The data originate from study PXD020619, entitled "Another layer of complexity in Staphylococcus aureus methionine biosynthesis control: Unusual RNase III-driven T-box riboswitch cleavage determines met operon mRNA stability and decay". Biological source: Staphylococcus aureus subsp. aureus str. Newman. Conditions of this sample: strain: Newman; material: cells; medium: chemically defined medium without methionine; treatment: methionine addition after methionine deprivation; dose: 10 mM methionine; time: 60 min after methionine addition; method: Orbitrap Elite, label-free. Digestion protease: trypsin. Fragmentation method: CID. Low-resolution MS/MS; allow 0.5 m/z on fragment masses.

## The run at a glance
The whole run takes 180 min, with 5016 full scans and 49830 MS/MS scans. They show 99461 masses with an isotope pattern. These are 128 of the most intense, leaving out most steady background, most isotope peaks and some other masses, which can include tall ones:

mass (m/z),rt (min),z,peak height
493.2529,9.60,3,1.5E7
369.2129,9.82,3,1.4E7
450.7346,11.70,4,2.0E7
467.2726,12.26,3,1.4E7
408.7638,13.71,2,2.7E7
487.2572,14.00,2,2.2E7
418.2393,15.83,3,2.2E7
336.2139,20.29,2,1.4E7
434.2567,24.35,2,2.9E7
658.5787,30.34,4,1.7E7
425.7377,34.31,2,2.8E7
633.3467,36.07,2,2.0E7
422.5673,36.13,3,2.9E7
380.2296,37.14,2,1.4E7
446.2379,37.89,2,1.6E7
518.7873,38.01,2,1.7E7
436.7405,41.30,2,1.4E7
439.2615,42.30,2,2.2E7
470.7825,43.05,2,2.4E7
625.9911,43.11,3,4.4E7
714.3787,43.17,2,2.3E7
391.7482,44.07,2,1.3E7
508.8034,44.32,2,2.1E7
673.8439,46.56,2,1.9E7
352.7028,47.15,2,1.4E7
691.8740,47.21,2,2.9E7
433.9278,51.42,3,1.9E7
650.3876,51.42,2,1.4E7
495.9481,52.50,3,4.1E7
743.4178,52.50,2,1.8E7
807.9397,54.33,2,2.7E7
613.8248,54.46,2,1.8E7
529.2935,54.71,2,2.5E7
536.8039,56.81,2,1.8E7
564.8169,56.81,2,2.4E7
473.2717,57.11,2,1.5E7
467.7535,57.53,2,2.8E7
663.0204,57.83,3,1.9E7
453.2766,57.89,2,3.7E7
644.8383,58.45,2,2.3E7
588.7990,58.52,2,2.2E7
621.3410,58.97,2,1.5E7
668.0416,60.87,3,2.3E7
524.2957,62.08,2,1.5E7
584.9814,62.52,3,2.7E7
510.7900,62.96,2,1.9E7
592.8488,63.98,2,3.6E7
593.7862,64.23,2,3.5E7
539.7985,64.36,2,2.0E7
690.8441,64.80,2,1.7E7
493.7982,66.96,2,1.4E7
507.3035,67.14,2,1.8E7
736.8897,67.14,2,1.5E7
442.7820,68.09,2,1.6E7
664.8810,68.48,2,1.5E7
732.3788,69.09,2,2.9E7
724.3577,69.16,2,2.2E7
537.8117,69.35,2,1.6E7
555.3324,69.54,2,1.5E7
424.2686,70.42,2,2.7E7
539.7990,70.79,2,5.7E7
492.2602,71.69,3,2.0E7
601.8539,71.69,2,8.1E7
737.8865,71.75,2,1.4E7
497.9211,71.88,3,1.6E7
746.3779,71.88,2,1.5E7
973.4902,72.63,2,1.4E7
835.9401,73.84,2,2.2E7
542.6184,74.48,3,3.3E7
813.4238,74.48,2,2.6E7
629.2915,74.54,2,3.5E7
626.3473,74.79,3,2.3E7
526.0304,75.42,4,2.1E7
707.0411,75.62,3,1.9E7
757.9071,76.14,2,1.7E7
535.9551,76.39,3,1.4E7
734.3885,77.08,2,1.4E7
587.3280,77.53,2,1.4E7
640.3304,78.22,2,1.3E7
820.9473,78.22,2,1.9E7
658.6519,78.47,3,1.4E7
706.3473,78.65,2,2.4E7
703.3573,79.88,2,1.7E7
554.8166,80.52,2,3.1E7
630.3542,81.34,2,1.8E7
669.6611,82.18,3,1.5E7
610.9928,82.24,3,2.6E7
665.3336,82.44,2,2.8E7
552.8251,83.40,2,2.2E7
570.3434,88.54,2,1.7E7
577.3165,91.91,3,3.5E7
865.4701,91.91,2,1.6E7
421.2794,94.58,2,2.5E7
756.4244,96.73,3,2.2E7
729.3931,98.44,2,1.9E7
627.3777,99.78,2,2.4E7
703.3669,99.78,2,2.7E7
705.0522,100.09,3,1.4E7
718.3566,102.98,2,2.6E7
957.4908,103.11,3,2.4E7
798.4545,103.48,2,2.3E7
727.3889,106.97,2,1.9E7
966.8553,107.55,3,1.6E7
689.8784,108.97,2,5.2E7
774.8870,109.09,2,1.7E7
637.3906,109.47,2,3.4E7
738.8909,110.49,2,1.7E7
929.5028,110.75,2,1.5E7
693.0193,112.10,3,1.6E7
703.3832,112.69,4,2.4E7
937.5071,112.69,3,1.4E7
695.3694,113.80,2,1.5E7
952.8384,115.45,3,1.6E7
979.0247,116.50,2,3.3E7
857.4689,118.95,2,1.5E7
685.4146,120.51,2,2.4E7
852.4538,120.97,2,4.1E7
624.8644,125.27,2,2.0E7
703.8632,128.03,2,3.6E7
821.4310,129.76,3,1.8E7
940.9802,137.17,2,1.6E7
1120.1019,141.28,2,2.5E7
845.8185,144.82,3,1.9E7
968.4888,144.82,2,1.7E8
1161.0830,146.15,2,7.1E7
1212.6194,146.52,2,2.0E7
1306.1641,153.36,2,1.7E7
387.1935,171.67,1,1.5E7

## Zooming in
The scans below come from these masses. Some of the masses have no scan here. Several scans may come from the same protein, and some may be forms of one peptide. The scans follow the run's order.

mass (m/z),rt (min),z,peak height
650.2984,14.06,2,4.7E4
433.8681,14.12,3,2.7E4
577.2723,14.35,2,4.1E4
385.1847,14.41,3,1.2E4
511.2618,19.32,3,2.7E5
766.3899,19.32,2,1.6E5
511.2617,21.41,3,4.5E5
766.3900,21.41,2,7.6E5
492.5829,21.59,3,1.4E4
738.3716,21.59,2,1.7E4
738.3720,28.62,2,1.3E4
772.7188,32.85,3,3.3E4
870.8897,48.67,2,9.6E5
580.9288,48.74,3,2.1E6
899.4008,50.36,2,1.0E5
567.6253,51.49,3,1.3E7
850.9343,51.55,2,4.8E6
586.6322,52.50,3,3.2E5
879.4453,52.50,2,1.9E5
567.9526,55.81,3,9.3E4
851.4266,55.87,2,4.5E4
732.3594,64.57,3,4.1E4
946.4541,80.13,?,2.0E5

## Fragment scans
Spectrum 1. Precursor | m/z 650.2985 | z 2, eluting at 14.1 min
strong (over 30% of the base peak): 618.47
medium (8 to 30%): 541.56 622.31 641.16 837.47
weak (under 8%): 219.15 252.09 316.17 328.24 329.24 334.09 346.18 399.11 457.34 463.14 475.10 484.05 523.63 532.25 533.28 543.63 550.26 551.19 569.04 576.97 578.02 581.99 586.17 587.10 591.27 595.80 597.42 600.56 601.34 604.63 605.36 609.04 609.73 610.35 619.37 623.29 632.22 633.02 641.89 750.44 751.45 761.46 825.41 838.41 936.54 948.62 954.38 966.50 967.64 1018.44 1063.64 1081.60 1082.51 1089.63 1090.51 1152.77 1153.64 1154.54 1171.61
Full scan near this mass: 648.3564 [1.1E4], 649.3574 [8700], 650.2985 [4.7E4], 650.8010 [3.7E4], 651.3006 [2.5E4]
Assignments:
346.18 y3 +QAK
622.31 y5 +FE
750.44 y6 +K
837.47 y7 +S
966.50 y8 +E
1081.60 y9 +D
541.56 y9^2
576.97 y10^2 +A
219.15 b2 +M(+15.99)A
334.09 b3 +D
463.14 b4 +E
954.38 b8
1082.51 b9 +Q
1153.64 b10 +A
328.24 y3-H2O
641.16 parent-H2O^2
623.29 y5 iso1
751.45 y6 iso1
838.41 y7 iso1
967.64 y8 iso1
1154.54 b10 iso1
Candidate: M(+15.99)ADESKFEQAK [0.99]

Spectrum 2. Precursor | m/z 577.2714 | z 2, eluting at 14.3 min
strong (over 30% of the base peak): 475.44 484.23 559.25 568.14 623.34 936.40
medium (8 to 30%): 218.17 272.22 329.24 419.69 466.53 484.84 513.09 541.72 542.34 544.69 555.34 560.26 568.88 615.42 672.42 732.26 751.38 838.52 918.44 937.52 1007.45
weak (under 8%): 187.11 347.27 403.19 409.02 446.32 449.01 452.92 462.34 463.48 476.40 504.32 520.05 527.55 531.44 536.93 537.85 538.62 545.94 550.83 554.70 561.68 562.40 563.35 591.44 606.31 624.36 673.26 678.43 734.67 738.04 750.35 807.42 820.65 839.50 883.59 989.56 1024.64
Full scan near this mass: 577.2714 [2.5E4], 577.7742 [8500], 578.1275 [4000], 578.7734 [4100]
Relative to scan 1, the neutral mass is about 146.05 Da lighter. Recurring here: that scan's y9^2. Shifted by that mass: scan 1's b9 to 936.40 (b8 here), b10 to 1007.45 (b9 here).
Assignments:
218.17 y2 +AK
347.27 y3 +Q(+0.98)
623.34 y5 +FE
751.38 y6 +K
838.52 y7 +S
419.69 y7^2
484.23 y8^2 +E
541.72 y9^2 +D
187.11 b2 +AD
403.19 b4 +ES
678.43 b6 +KF
807.42 b7 +E
936.40 b8 +Q(+0.98)
1007.45 b9 +A
329.24 y3-H2O
606.31 y5-NH3
475.44 y8-H2O^2
918.44 b8-H2O
989.56 b9-H2O
568.14 parent-H2O^2
624.36 y5 iso1
839.50 y7 iso1
937.52 b8 iso1
Candidate: ADESKFEQ(+0.98)AK [0.99]

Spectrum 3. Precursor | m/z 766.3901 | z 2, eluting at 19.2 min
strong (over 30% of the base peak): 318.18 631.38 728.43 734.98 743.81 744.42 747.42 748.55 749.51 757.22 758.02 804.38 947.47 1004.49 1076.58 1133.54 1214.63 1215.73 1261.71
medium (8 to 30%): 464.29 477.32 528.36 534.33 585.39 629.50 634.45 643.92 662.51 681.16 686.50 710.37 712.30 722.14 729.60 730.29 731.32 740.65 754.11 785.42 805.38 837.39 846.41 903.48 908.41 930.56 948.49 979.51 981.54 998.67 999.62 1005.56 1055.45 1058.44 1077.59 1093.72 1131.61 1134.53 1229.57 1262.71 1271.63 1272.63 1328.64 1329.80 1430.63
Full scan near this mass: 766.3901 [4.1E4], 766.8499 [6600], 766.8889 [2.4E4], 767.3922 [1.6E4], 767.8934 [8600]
Assignments: no assignments
Candidate: no peptide assigned

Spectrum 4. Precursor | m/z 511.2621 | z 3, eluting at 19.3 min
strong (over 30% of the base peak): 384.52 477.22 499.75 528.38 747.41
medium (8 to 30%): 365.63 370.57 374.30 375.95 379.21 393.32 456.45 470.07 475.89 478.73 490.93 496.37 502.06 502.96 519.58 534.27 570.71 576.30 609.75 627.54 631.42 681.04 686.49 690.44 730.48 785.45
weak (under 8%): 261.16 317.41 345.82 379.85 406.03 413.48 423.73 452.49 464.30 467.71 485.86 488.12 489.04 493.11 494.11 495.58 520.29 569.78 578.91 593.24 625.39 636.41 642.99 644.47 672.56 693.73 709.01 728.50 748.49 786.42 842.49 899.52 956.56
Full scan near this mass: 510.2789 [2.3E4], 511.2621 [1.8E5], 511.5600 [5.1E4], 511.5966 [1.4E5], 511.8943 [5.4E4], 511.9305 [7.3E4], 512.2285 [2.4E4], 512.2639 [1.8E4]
Assignments:
261.16 y2 +NK
477.22 y4 +TD
576.30 y5 +V
690.44 y6 +N
747.41 y7 +G
374.30 y7^2
423.73 y8^2 +V
631.42 y11^2 +K(+57.02)ET
681.04 y12^2 +V
686.49 b6
785.45 b7 +V
393.32 b7^2
842.49 b8 +G
956.56 b9 +N
478.73 b9^2
528.38 b10^2 +V
578.91 b11^2 +T
636.41 b12^2 +D
384.52 b7-H2O^2
627.54 b12-H2O^2
748.49 y7 iso1
786.42 b7 iso1
Candidate: GNVK(+57.02)ETVGNVTDNK [0.45]; (+57.02)-GNVKETVGNVTDNK [0.15]; GNVKE(+57.02)TVGNVTDNK [0.10]; anything else [0.30]
Same sequence; the site is what is uncertain.

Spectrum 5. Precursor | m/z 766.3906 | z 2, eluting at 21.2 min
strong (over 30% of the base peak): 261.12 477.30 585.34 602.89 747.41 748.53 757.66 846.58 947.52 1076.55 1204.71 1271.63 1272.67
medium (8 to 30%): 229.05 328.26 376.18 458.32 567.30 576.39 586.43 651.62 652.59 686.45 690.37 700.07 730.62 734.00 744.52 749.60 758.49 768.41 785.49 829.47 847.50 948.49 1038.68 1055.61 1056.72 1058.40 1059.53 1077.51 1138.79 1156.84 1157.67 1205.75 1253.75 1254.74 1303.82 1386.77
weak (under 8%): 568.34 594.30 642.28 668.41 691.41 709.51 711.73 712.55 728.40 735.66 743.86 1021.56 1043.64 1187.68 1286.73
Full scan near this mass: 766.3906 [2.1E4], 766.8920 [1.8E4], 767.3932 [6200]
Assignments:
261.12 y2 +NK
376.18 y3 +D
477.30 y4 +T
576.39 y5 +V
690.37 y6 +N
747.41 y7 +G
846.58 y8 +V
947.52 y9 +T
1076.55 y10 +E
1204.71 y11 +K
602.89 y11^2
1303.82 y12 +V
652.59 y12^2
709.51 y13^2 +N
229.05 b2 +(+57.02)-GN
328.26 b3 +V
585.34 b5 +KE
686.45 b6 +T
785.49 b7 +V
1055.61 b10 +GNV
1271.63 b12 +TD
829.47 y8-NH3
1187.68 y11-NH3
1286.73 y12-NH3
567.30 b5-H2O
668.41 b6-H2O
768.41 b7-NH3
1253.75 b12-H2O
1254.74 b12-NH3
757.66 parent-H2O^2
586.43 b5 iso1
691.41 y6 iso1
748.53 y7 iso1
847.50 y8 iso1
948.49 y9 iso1
1056.72 b10 iso1
1077.51 y10 iso1
1205.75 y11 iso1
1272.67 b12 iso1
Candidate: (+57.02)-GNVKETVGNVTDNK [0.90]

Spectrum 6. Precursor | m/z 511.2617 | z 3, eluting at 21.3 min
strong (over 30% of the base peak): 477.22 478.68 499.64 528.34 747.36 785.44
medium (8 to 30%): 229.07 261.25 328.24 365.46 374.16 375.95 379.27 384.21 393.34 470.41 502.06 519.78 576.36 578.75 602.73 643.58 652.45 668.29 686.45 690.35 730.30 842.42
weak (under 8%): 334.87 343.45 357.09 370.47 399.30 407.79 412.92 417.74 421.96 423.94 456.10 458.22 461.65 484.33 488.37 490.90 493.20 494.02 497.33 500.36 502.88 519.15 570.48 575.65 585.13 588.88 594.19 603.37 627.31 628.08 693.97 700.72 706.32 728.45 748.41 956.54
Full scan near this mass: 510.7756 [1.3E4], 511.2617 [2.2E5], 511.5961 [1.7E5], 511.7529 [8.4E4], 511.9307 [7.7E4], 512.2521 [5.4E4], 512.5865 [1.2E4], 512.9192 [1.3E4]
Same neutral mass as scan 5, at another charge and at about the same time. The peaks in common include that scan's b7, y2, y4, y5, y6, y7, y11^2 and y12^2.
Assignments:
261.25 y2 +NK
477.22 y4 +TD
576.36 y5 +V
690.35 y6 +N
747.36 y7 +G
374.16 y7^2
423.94 y8^2 +V
602.73 y11^2 +KET
652.45 y12^2 +V
229.07 b2 +(+57.02)-GN
328.24 b3 +V
686.45 b6 +KET
785.44 b7 +V
393.34 b7^2
842.42 b8 +G
956.54 b9 +N
478.68 b9^2
528.34 b10^2 +V
578.75 b11^2 +T
730.30 y7-NH3
643.58 y12-H2O^2
668.29 b6-H2O
384.21 b7-H2O^2
748.41 y7 iso1
Candidate: (+57.02)-GNVKETVGNVTDNK [0.65]; anything else [0.35]

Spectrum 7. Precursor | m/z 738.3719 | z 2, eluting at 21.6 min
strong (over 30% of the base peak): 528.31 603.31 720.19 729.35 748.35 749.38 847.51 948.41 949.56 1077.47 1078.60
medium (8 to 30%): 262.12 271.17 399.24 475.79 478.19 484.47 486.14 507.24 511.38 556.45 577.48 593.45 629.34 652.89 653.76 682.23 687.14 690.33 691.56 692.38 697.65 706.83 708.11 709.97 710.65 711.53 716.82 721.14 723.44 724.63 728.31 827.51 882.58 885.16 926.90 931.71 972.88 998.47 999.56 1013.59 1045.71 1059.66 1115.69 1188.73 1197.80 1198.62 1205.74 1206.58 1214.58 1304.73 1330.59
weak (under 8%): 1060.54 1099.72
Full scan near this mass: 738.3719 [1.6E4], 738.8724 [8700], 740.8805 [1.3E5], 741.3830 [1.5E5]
Relative to scan 5, this peptide measures about 56.04 Da lighter. The peaks in common include that scan's y11^2, y12^2 and y13^2.
Assignments:
262.12 y2 +N(+0.98)K
478.19 y4 +TD
748.35 y7 +GNV
847.51 y8 +V
948.41 y9 +T
1077.47 y10 +E
603.31 y11^2 +K
1304.73 y12 +V
652.89 y12^2
709.97 y13^2 +N
271.17 b3 +GNV
399.24 b4 +K
528.31 b5 +E
629.34 b6 +T
728.31 b7 +V
998.47 b10 +GNV
1099.72 b11 +T
1214.58 b12 +D
729.35 parent-H2O^2
949.56 y9 iso1
999.56 b10 iso1
1078.60 y10 iso1
Candidate: GNVKETVGNVTDN(+0.98)K [0.99]

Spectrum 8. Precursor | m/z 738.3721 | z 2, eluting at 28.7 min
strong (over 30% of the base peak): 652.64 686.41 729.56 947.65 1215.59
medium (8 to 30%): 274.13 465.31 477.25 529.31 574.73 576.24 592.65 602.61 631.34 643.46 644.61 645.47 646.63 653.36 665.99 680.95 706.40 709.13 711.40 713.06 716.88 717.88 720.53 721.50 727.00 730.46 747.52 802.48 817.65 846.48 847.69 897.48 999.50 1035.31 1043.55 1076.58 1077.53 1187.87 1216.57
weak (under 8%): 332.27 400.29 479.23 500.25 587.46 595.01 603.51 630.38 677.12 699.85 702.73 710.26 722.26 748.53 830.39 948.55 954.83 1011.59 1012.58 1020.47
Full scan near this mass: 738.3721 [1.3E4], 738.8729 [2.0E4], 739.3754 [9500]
Against scan 5, the neutral mass is about 56.04 Da lighter. Recurring here: that scan's y4, y5, y7, y8, y9, y10 and y12^2. Moved by the same mass: that scan's b5 to 529.31, b6 to 630.38, b10 to 999.50, b12 to 1215.59.
Assignments:
477.25 y4
576.24 y5 +V
747.52 y7 +GN
846.48 y8 +V
947.65 y9 +T
1076.58 y10 +E
652.64 y12^2 +VK
400.29 b4
529.31 b5 +E
630.38 b6 +T
999.50 b10
1215.59 b12 +TD
711.40 b7-H2O
729.56 parent-H2O^2
748.53 y7 iso1
948.55 y9 iso1
1216.57 b12 iso1
Candidate: GN(+0.98)VKETVGNVTDNK [0.95]

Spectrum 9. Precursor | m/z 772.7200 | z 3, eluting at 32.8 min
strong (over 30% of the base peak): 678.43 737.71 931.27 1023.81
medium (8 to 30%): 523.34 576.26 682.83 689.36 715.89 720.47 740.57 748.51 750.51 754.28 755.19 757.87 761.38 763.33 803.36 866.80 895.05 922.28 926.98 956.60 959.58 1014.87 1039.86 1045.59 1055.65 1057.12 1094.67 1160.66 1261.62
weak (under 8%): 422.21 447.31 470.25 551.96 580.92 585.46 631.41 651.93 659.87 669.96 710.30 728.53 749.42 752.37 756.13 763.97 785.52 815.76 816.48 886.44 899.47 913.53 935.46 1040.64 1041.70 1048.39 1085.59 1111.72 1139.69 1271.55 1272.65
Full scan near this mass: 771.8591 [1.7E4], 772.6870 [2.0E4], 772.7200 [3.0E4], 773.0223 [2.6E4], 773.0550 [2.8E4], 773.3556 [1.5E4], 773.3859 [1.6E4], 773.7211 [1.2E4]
Assignments:
447.31 y4
576.26 y5 +E
689.36 y6 +L
803.36 y7 +N
1045.59 y9 +NK
523.34 y9^2
1160.66 y10 +D
580.92 y10^2
1261.62 y11 +T
631.41 y11^2
737.71 y13^2 +NV
866.80 y16^2 +TVG
959.58 y17^2 +E(+57.02)
1023.81 y18^2 +K
682.83 y18^3
715.89 y19^3 +V
785.52 b7
956.60 b9 +GN
1055.65 b10 +V
1271.55 b12 +TD
935.46 b17^2
1057.12 b19^2 +NE
1085.59 b20^2 +G
913.53 y8-H2O
748.51 b14-H2O^2
1272.65 b12 iso1
Candidate: GNVKE(+57.02)TVGNVTDNKNLENEGK [0.30]; (+57.02)-GNVKETVGNVTDNKNLENEGK [0.20]; GNVK(+57.02)ETVGNVTDNKNLENEGK [0.15]; anything else [0.35]
Same sequence; the site is what is uncertain.

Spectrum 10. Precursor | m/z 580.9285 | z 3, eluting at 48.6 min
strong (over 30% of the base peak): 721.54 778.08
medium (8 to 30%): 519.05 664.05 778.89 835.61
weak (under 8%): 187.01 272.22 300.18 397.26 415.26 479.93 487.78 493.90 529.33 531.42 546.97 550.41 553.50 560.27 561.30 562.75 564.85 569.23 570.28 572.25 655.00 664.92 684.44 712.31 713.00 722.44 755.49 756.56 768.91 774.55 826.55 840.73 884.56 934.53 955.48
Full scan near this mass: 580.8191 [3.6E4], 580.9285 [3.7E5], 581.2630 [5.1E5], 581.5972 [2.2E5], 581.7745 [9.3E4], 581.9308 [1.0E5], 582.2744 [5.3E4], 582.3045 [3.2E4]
Assignments:
569.23 y5
684.44 y6 +D
755.49 y7 +A
546.97 y10^2 +HAE
664.05 y12^2 +YA
721.54 y13^2 +D
778.08 y14^2 +I
519.05 y14^3
835.61 y15^2 +D
300.18 b3 +ADI
712.31 y13-H2O^2
768.91 y14-H2O^2
397.26 b4-H2O
560.27 b5-H2O
561.30 b5-H2O iso1
570.28 y5 iso1
756.56 y7 iso1
Candidate: ADIDYAHAEADTTYGK [0.99]

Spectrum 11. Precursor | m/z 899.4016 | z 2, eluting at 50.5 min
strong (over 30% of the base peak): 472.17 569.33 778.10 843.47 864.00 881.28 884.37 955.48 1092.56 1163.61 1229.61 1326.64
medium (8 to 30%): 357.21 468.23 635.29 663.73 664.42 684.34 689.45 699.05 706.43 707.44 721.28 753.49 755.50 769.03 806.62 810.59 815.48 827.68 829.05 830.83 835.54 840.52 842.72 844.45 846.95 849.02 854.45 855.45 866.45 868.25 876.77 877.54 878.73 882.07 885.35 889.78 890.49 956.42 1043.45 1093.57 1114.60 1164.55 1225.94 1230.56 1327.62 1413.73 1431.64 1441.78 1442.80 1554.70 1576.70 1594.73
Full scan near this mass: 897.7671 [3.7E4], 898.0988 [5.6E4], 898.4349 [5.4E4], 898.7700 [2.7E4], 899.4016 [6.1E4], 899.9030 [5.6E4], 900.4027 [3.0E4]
Compared with scan 10, the neutral mass is about 57.02 Da heavier. The peaks in common include scan 10's y5, y6, y7, y13^2, y14^2 and y15^2. Shifted by that mass: that scan's b3 to 357.21.
Assignments:
468.23 y4
569.33 y5 +T
684.34 y6 +D
755.50 y7 +A
884.37 y8 +E
955.48 y9 +A
1092.56 y10 +H
1163.61 y11 +A
1326.64 y12 +Y
1441.78 y13 +D
721.28 y13^2
1554.70 y14 +I
778.10 y14^2
835.54 y15^2 +D
357.21 b3 +(+57.02)-ADI
472.17 b4 +D
635.29 b5 +Y
706.43 b6 +A
843.47 b7 +H
1043.45 b9 +AE
1114.60 b10 +A
1229.61 b11 +D
1431.64 b13 +TT
1594.73 b14 +Y
866.45 y8-H2O
1576.70 b14-H2O
815.48 a7
890.49 parent-H2O^2
707.44 b6 iso1
844.45 b7 iso1
885.35 y8 iso1
956.42 y9 iso1
1093.57 y10 iso1
1164.55 y11 iso1
1230.56 b11 iso1
1327.62 y12 iso1
1442.80 y13 iso1
Candidate: (+57.02)-ADIDYAHAEADTTYGK [0.70]; anything else [0.30]

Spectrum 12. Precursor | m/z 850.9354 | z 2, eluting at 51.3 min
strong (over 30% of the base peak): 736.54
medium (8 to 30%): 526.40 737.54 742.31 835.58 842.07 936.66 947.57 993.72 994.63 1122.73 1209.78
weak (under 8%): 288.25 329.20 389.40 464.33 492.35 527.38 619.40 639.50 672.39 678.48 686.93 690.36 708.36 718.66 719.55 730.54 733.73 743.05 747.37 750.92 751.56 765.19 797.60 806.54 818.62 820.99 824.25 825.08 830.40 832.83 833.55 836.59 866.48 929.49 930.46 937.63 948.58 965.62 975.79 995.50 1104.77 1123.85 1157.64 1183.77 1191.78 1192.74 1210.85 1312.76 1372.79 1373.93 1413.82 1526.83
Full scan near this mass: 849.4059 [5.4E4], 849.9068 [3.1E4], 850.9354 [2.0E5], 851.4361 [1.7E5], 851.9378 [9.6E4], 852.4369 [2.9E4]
Assignments:
288.25 y2 +LR
389.40 y3 +T
526.40 y4 +H
639.50 y5 +L
736.54 y6 +P
835.58 y7 +V
936.66 y8 +T
993.72 y9 +G
1122.73 y10 +E
1209.78 y11 +S
1372.79 y12 +Y
686.93 y12^2
750.92 y13^2 +Q
329.20 b3 +AEQ
492.35 b4 +Y
708.36 b6 +SE
866.48 b8 +GT
965.62 b9 +V
1312.76 b12 +PLH
1413.82 b13 +T
1526.83 b14 +L
719.55 y6-NH3
818.62 y7-NH3
975.79 y9-H2O
1104.77 y10-H2O
1191.78 y11-H2O
806.54 y14-H2O^2
690.36 b6-H2O
747.37 b7-H2O
947.57 b9-H2O
1157.64 b11-H2O
842.07 parent-H2O^2
527.38 y4 iso1
737.54 y6 iso1
836.59 y7 iso1
937.63 y8 iso1
994.63 y9 iso1
1123.85 y10 iso1
1210.85 y11 iso1
1373.93 y12 iso1
Candidate: AEQYSEGTVPLHTLR [0.99]

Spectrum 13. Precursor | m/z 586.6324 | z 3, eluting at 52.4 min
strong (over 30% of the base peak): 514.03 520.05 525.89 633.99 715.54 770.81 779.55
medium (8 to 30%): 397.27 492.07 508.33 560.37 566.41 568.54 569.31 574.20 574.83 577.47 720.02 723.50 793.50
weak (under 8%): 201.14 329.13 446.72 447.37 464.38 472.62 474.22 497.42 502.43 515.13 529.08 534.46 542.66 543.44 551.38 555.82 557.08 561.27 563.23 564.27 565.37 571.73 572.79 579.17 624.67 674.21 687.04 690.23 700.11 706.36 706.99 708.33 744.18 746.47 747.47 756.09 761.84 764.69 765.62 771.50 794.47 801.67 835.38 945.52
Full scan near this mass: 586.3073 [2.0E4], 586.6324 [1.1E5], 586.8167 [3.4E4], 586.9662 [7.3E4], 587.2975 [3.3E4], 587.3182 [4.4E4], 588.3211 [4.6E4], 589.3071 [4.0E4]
Relative to scan 12, this peptide measures about 57.02 Da heavier. The peaks in common include scan 12's b3, b4 and b6. Moved by the same mass, divided by the ion's charge: scan 12's y6 to 793.50, y12^2 to 715.54, y13^2 to 779.55.
Assignments:
793.50 y6
397.27 y6^2
446.72 y7^2 +V
497.42 y8^2 +T
525.89 y9^2 +G
633.99 y11^2 +SE
715.54 y12^2 +Y
779.55 y13^2 +Q
520.05 y13^3
201.14 b2 +AE
329.13 b3 +Q
492.07 b4 +Y
708.33 b6 +SE
566.41 y4-NH3
690.23 b6-H2O
794.47 y6 iso1
Candidate: AEQYSEGTVPLH(+57.02)TLR [0.70]; anything else [0.30]

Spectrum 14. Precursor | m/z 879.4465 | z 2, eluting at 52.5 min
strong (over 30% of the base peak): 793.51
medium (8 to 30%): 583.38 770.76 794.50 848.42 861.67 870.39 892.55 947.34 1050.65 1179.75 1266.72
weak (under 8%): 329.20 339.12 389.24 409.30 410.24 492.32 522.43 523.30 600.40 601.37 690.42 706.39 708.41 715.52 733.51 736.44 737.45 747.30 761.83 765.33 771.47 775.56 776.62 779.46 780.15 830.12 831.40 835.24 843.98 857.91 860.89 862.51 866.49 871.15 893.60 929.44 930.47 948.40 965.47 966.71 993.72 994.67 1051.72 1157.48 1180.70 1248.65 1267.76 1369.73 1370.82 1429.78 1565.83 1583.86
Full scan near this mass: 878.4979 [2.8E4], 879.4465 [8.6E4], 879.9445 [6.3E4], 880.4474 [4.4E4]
Compared with scan 12, this peptide measures about 57.02 Da heavier. Shared peaks include scan 12's b3, b4, b6, b8, b9 and y3. Moved by the same mass: that scan's b12 to 1369.73, b14 to 1583.86, y4 to 583.38, y6 to 793.51, y7 to 892.55.
Assignments:
389.24 y3 +TLR
583.38 y4 +H(+57.02)
793.51 y6 +PL
892.55 y7 +V
993.72 y8 +T
1050.65 y9 +G
1179.75 y10 +E
1266.72 y11 +S
1429.78 y12 +Y
715.52 y12^2
779.46 y13^2 +Q
843.98 y14^2 +E
329.20 b3 +AEQ
492.32 b4 +Y
708.41 b6 +SE
765.33 b7 +G
866.49 b8 +T
965.47 b9 +V
1369.73 b12 +PLH(+57.02)
1583.86 b14 +TL
775.56 y6-H2O
1248.65 y11-H2O
690.42 b6-H2O
747.30 b7-H2O
848.42 b8-H2O
947.34 b9-H2O
1565.83 b14-H2O
870.39 parent-H2O^2
794.50 y6 iso1
893.60 y7 iso1
994.67 y8 iso1
1051.72 y9 iso1
1180.70 y10 iso1
1267.76 y11 iso1
1370.82 b12 iso1
Candidate: AEQYSEGTVPLH(+57.02)TLR [0.90]

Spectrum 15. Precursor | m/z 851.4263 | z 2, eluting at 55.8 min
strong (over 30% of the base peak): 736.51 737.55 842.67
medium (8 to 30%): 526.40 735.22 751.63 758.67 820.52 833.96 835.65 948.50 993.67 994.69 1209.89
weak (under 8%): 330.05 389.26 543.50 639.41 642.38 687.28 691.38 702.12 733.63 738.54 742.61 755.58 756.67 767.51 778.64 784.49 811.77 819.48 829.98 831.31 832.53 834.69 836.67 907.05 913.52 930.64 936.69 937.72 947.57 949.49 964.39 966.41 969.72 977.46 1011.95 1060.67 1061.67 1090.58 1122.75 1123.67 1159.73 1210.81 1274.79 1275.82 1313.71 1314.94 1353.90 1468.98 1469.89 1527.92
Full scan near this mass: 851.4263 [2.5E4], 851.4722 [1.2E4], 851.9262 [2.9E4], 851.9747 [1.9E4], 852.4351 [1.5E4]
Relative to scan 12, the neutral mass is about 0.98 Da heavier. Shared peaks include scan 12's y4, y5, y6, y7, y8, y9, y10 and y11.
Assignments:
389.26 y3 +TLR
526.40 y4 +H
639.41 y5 +L
736.51 y6 +P
835.65 y7 +V
936.69 y8 +T
993.67 y9 +G
1122.75 y10 +E
1209.89 y11 +S
751.63 y13^2 +Q(+0.98)Y
966.41 b9
1313.71 b12 +PLH
1527.92 b14 +TL
691.38 b6-H2O
948.50 b9-H2O
842.67 parent-H2O^2
737.55 y6 iso1
836.67 y7 iso1
937.72 y8 iso1
994.69 y9 iso1
1123.67 y10 iso1
1210.81 y11 iso1
Candidate: AEQ(+0.98)YSEGTVPLHTLR [0.90]

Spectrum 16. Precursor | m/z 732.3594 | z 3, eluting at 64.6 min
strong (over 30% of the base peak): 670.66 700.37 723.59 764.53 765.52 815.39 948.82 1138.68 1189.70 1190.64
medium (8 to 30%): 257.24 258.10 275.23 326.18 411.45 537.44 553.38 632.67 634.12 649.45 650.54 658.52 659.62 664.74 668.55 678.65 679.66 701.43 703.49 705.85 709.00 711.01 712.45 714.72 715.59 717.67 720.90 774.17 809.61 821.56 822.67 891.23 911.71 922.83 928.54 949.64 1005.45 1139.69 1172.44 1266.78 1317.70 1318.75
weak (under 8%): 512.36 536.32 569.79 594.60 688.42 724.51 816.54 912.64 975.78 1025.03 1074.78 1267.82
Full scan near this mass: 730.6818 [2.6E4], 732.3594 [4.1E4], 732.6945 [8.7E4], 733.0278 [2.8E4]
Compared with scan 10, this peptide measures about 454.29 Da heavier. Shifted by that mass, divided by the ion's charge: that scan's y6 to 1138.68 (y10 here), y10^2 to 774.17 (y14^2 here), y12^2 to 891.23 (y16^2 here), y13^2 to 948.82 (y17^2 here).
Assignments:
658.52 y6
821.56 y7 +Y
411.45 y7^2
922.83 y8 +T
512.36 y9^2 +T
1138.68 y10 +D
569.79 y10^2
705.85 y13^2 +AEA
774.17 y14^2 +H
809.61 y15^2 +A
891.23 y16^2 +Y
594.60 y16^3
948.82 y17^2 +D
709.00 y19^3 +DI
649.45 b6
1172.44 b11
975.78 b18^2
1025.03 b19^2 +V
822.67 y7 iso1
1139.69 y10 iso1
Candidate: ADIDYAHAEADTTYGK(+57.02)LGVK [0.65]; anything else [0.35]

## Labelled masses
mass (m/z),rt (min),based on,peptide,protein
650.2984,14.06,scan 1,M(+15.99)ADESKFEQAK,SAV0840
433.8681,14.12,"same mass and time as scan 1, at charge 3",M(+15.99)ADESKFEQAK,SAV0840
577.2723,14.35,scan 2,ADESKFEQ(+0.98)AK,SAV0840
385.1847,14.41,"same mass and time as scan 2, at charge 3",ADESKFEQ(+0.98)AK,SAV0840
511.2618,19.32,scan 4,GNVK(+57.02)ETVGNVTDNK (only a guess),"SAV0840 (or a close relative), if the peptide is right"
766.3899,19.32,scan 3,no label,-
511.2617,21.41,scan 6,(+57.02)-GNVKETVGNVTDNK (uncertain),"SAV0840 (or a close relative), if the peptide is right"
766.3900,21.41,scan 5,(+57.02)-GNVKETVGNVTDNK,SAV0840 (or a close relative)
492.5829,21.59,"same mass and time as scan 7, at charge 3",GNVKETVGNVTDN(+0.98)K,SAV0840 (or a close relative)
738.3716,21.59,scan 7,GNVKETVGNVTDN(+0.98)K,SAV0840 (or a close relative)
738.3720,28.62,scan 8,GN(+0.98)VKETVGNVTDNK,SAV0840 (or a close relative)
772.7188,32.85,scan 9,GNVKE(+57.02)TVGNVTDNKNLENEGK (only a guess),"SAV0840, if the peptide is right"
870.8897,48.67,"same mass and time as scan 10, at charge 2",ADIDYAHAEADTTYGK,rpsC
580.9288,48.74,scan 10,ADIDYAHAEADTTYGK,rpsC
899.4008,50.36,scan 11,(+57.02)-ADIDYAHAEADTTYGK (uncertain),"rpsC, if the peptide is right"
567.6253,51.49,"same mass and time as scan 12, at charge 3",AEQYSEGTVPLHTLR,rpsC
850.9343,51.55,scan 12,AEQYSEGTVPLHTLR,rpsC
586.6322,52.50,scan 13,AEQYSEGTVPLH(+57.02)TLR (uncertain),"rpsC, if the peptide is right"
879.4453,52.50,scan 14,AEQYSEGTVPLH(+57.02)TLR,rpsC
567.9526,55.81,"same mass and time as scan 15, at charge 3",AEQ(+0.98)YSEGTVPLHTLR,rpsC
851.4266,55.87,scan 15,AEQ(+0.98)YSEGTVPLHTLR,rpsC
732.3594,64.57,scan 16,ADIDYAHAEADTTYGK(+57.02)LGVK (uncertain),"rpsC, if the peptide is right"
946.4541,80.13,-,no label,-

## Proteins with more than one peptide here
- Scans 1, 2, 5, 7 and 8: 3 peptides of UPF0337 protein SAV0840 (SAV0840, Q99VG5). These scans cover residues 1-25 of its 64 residues. 1 of the peptides could also come from a close relative. Scans 4, 6 and 9 may belong here too.
- Scans 10, 12, 14 and 15: 2 peptides of Small ribosomal subunit protein uS3 (rpsC, A6QJ86). These scans cover residues 164-194 of its 217 residues. Scans 11, 13 and 16 may belong here too.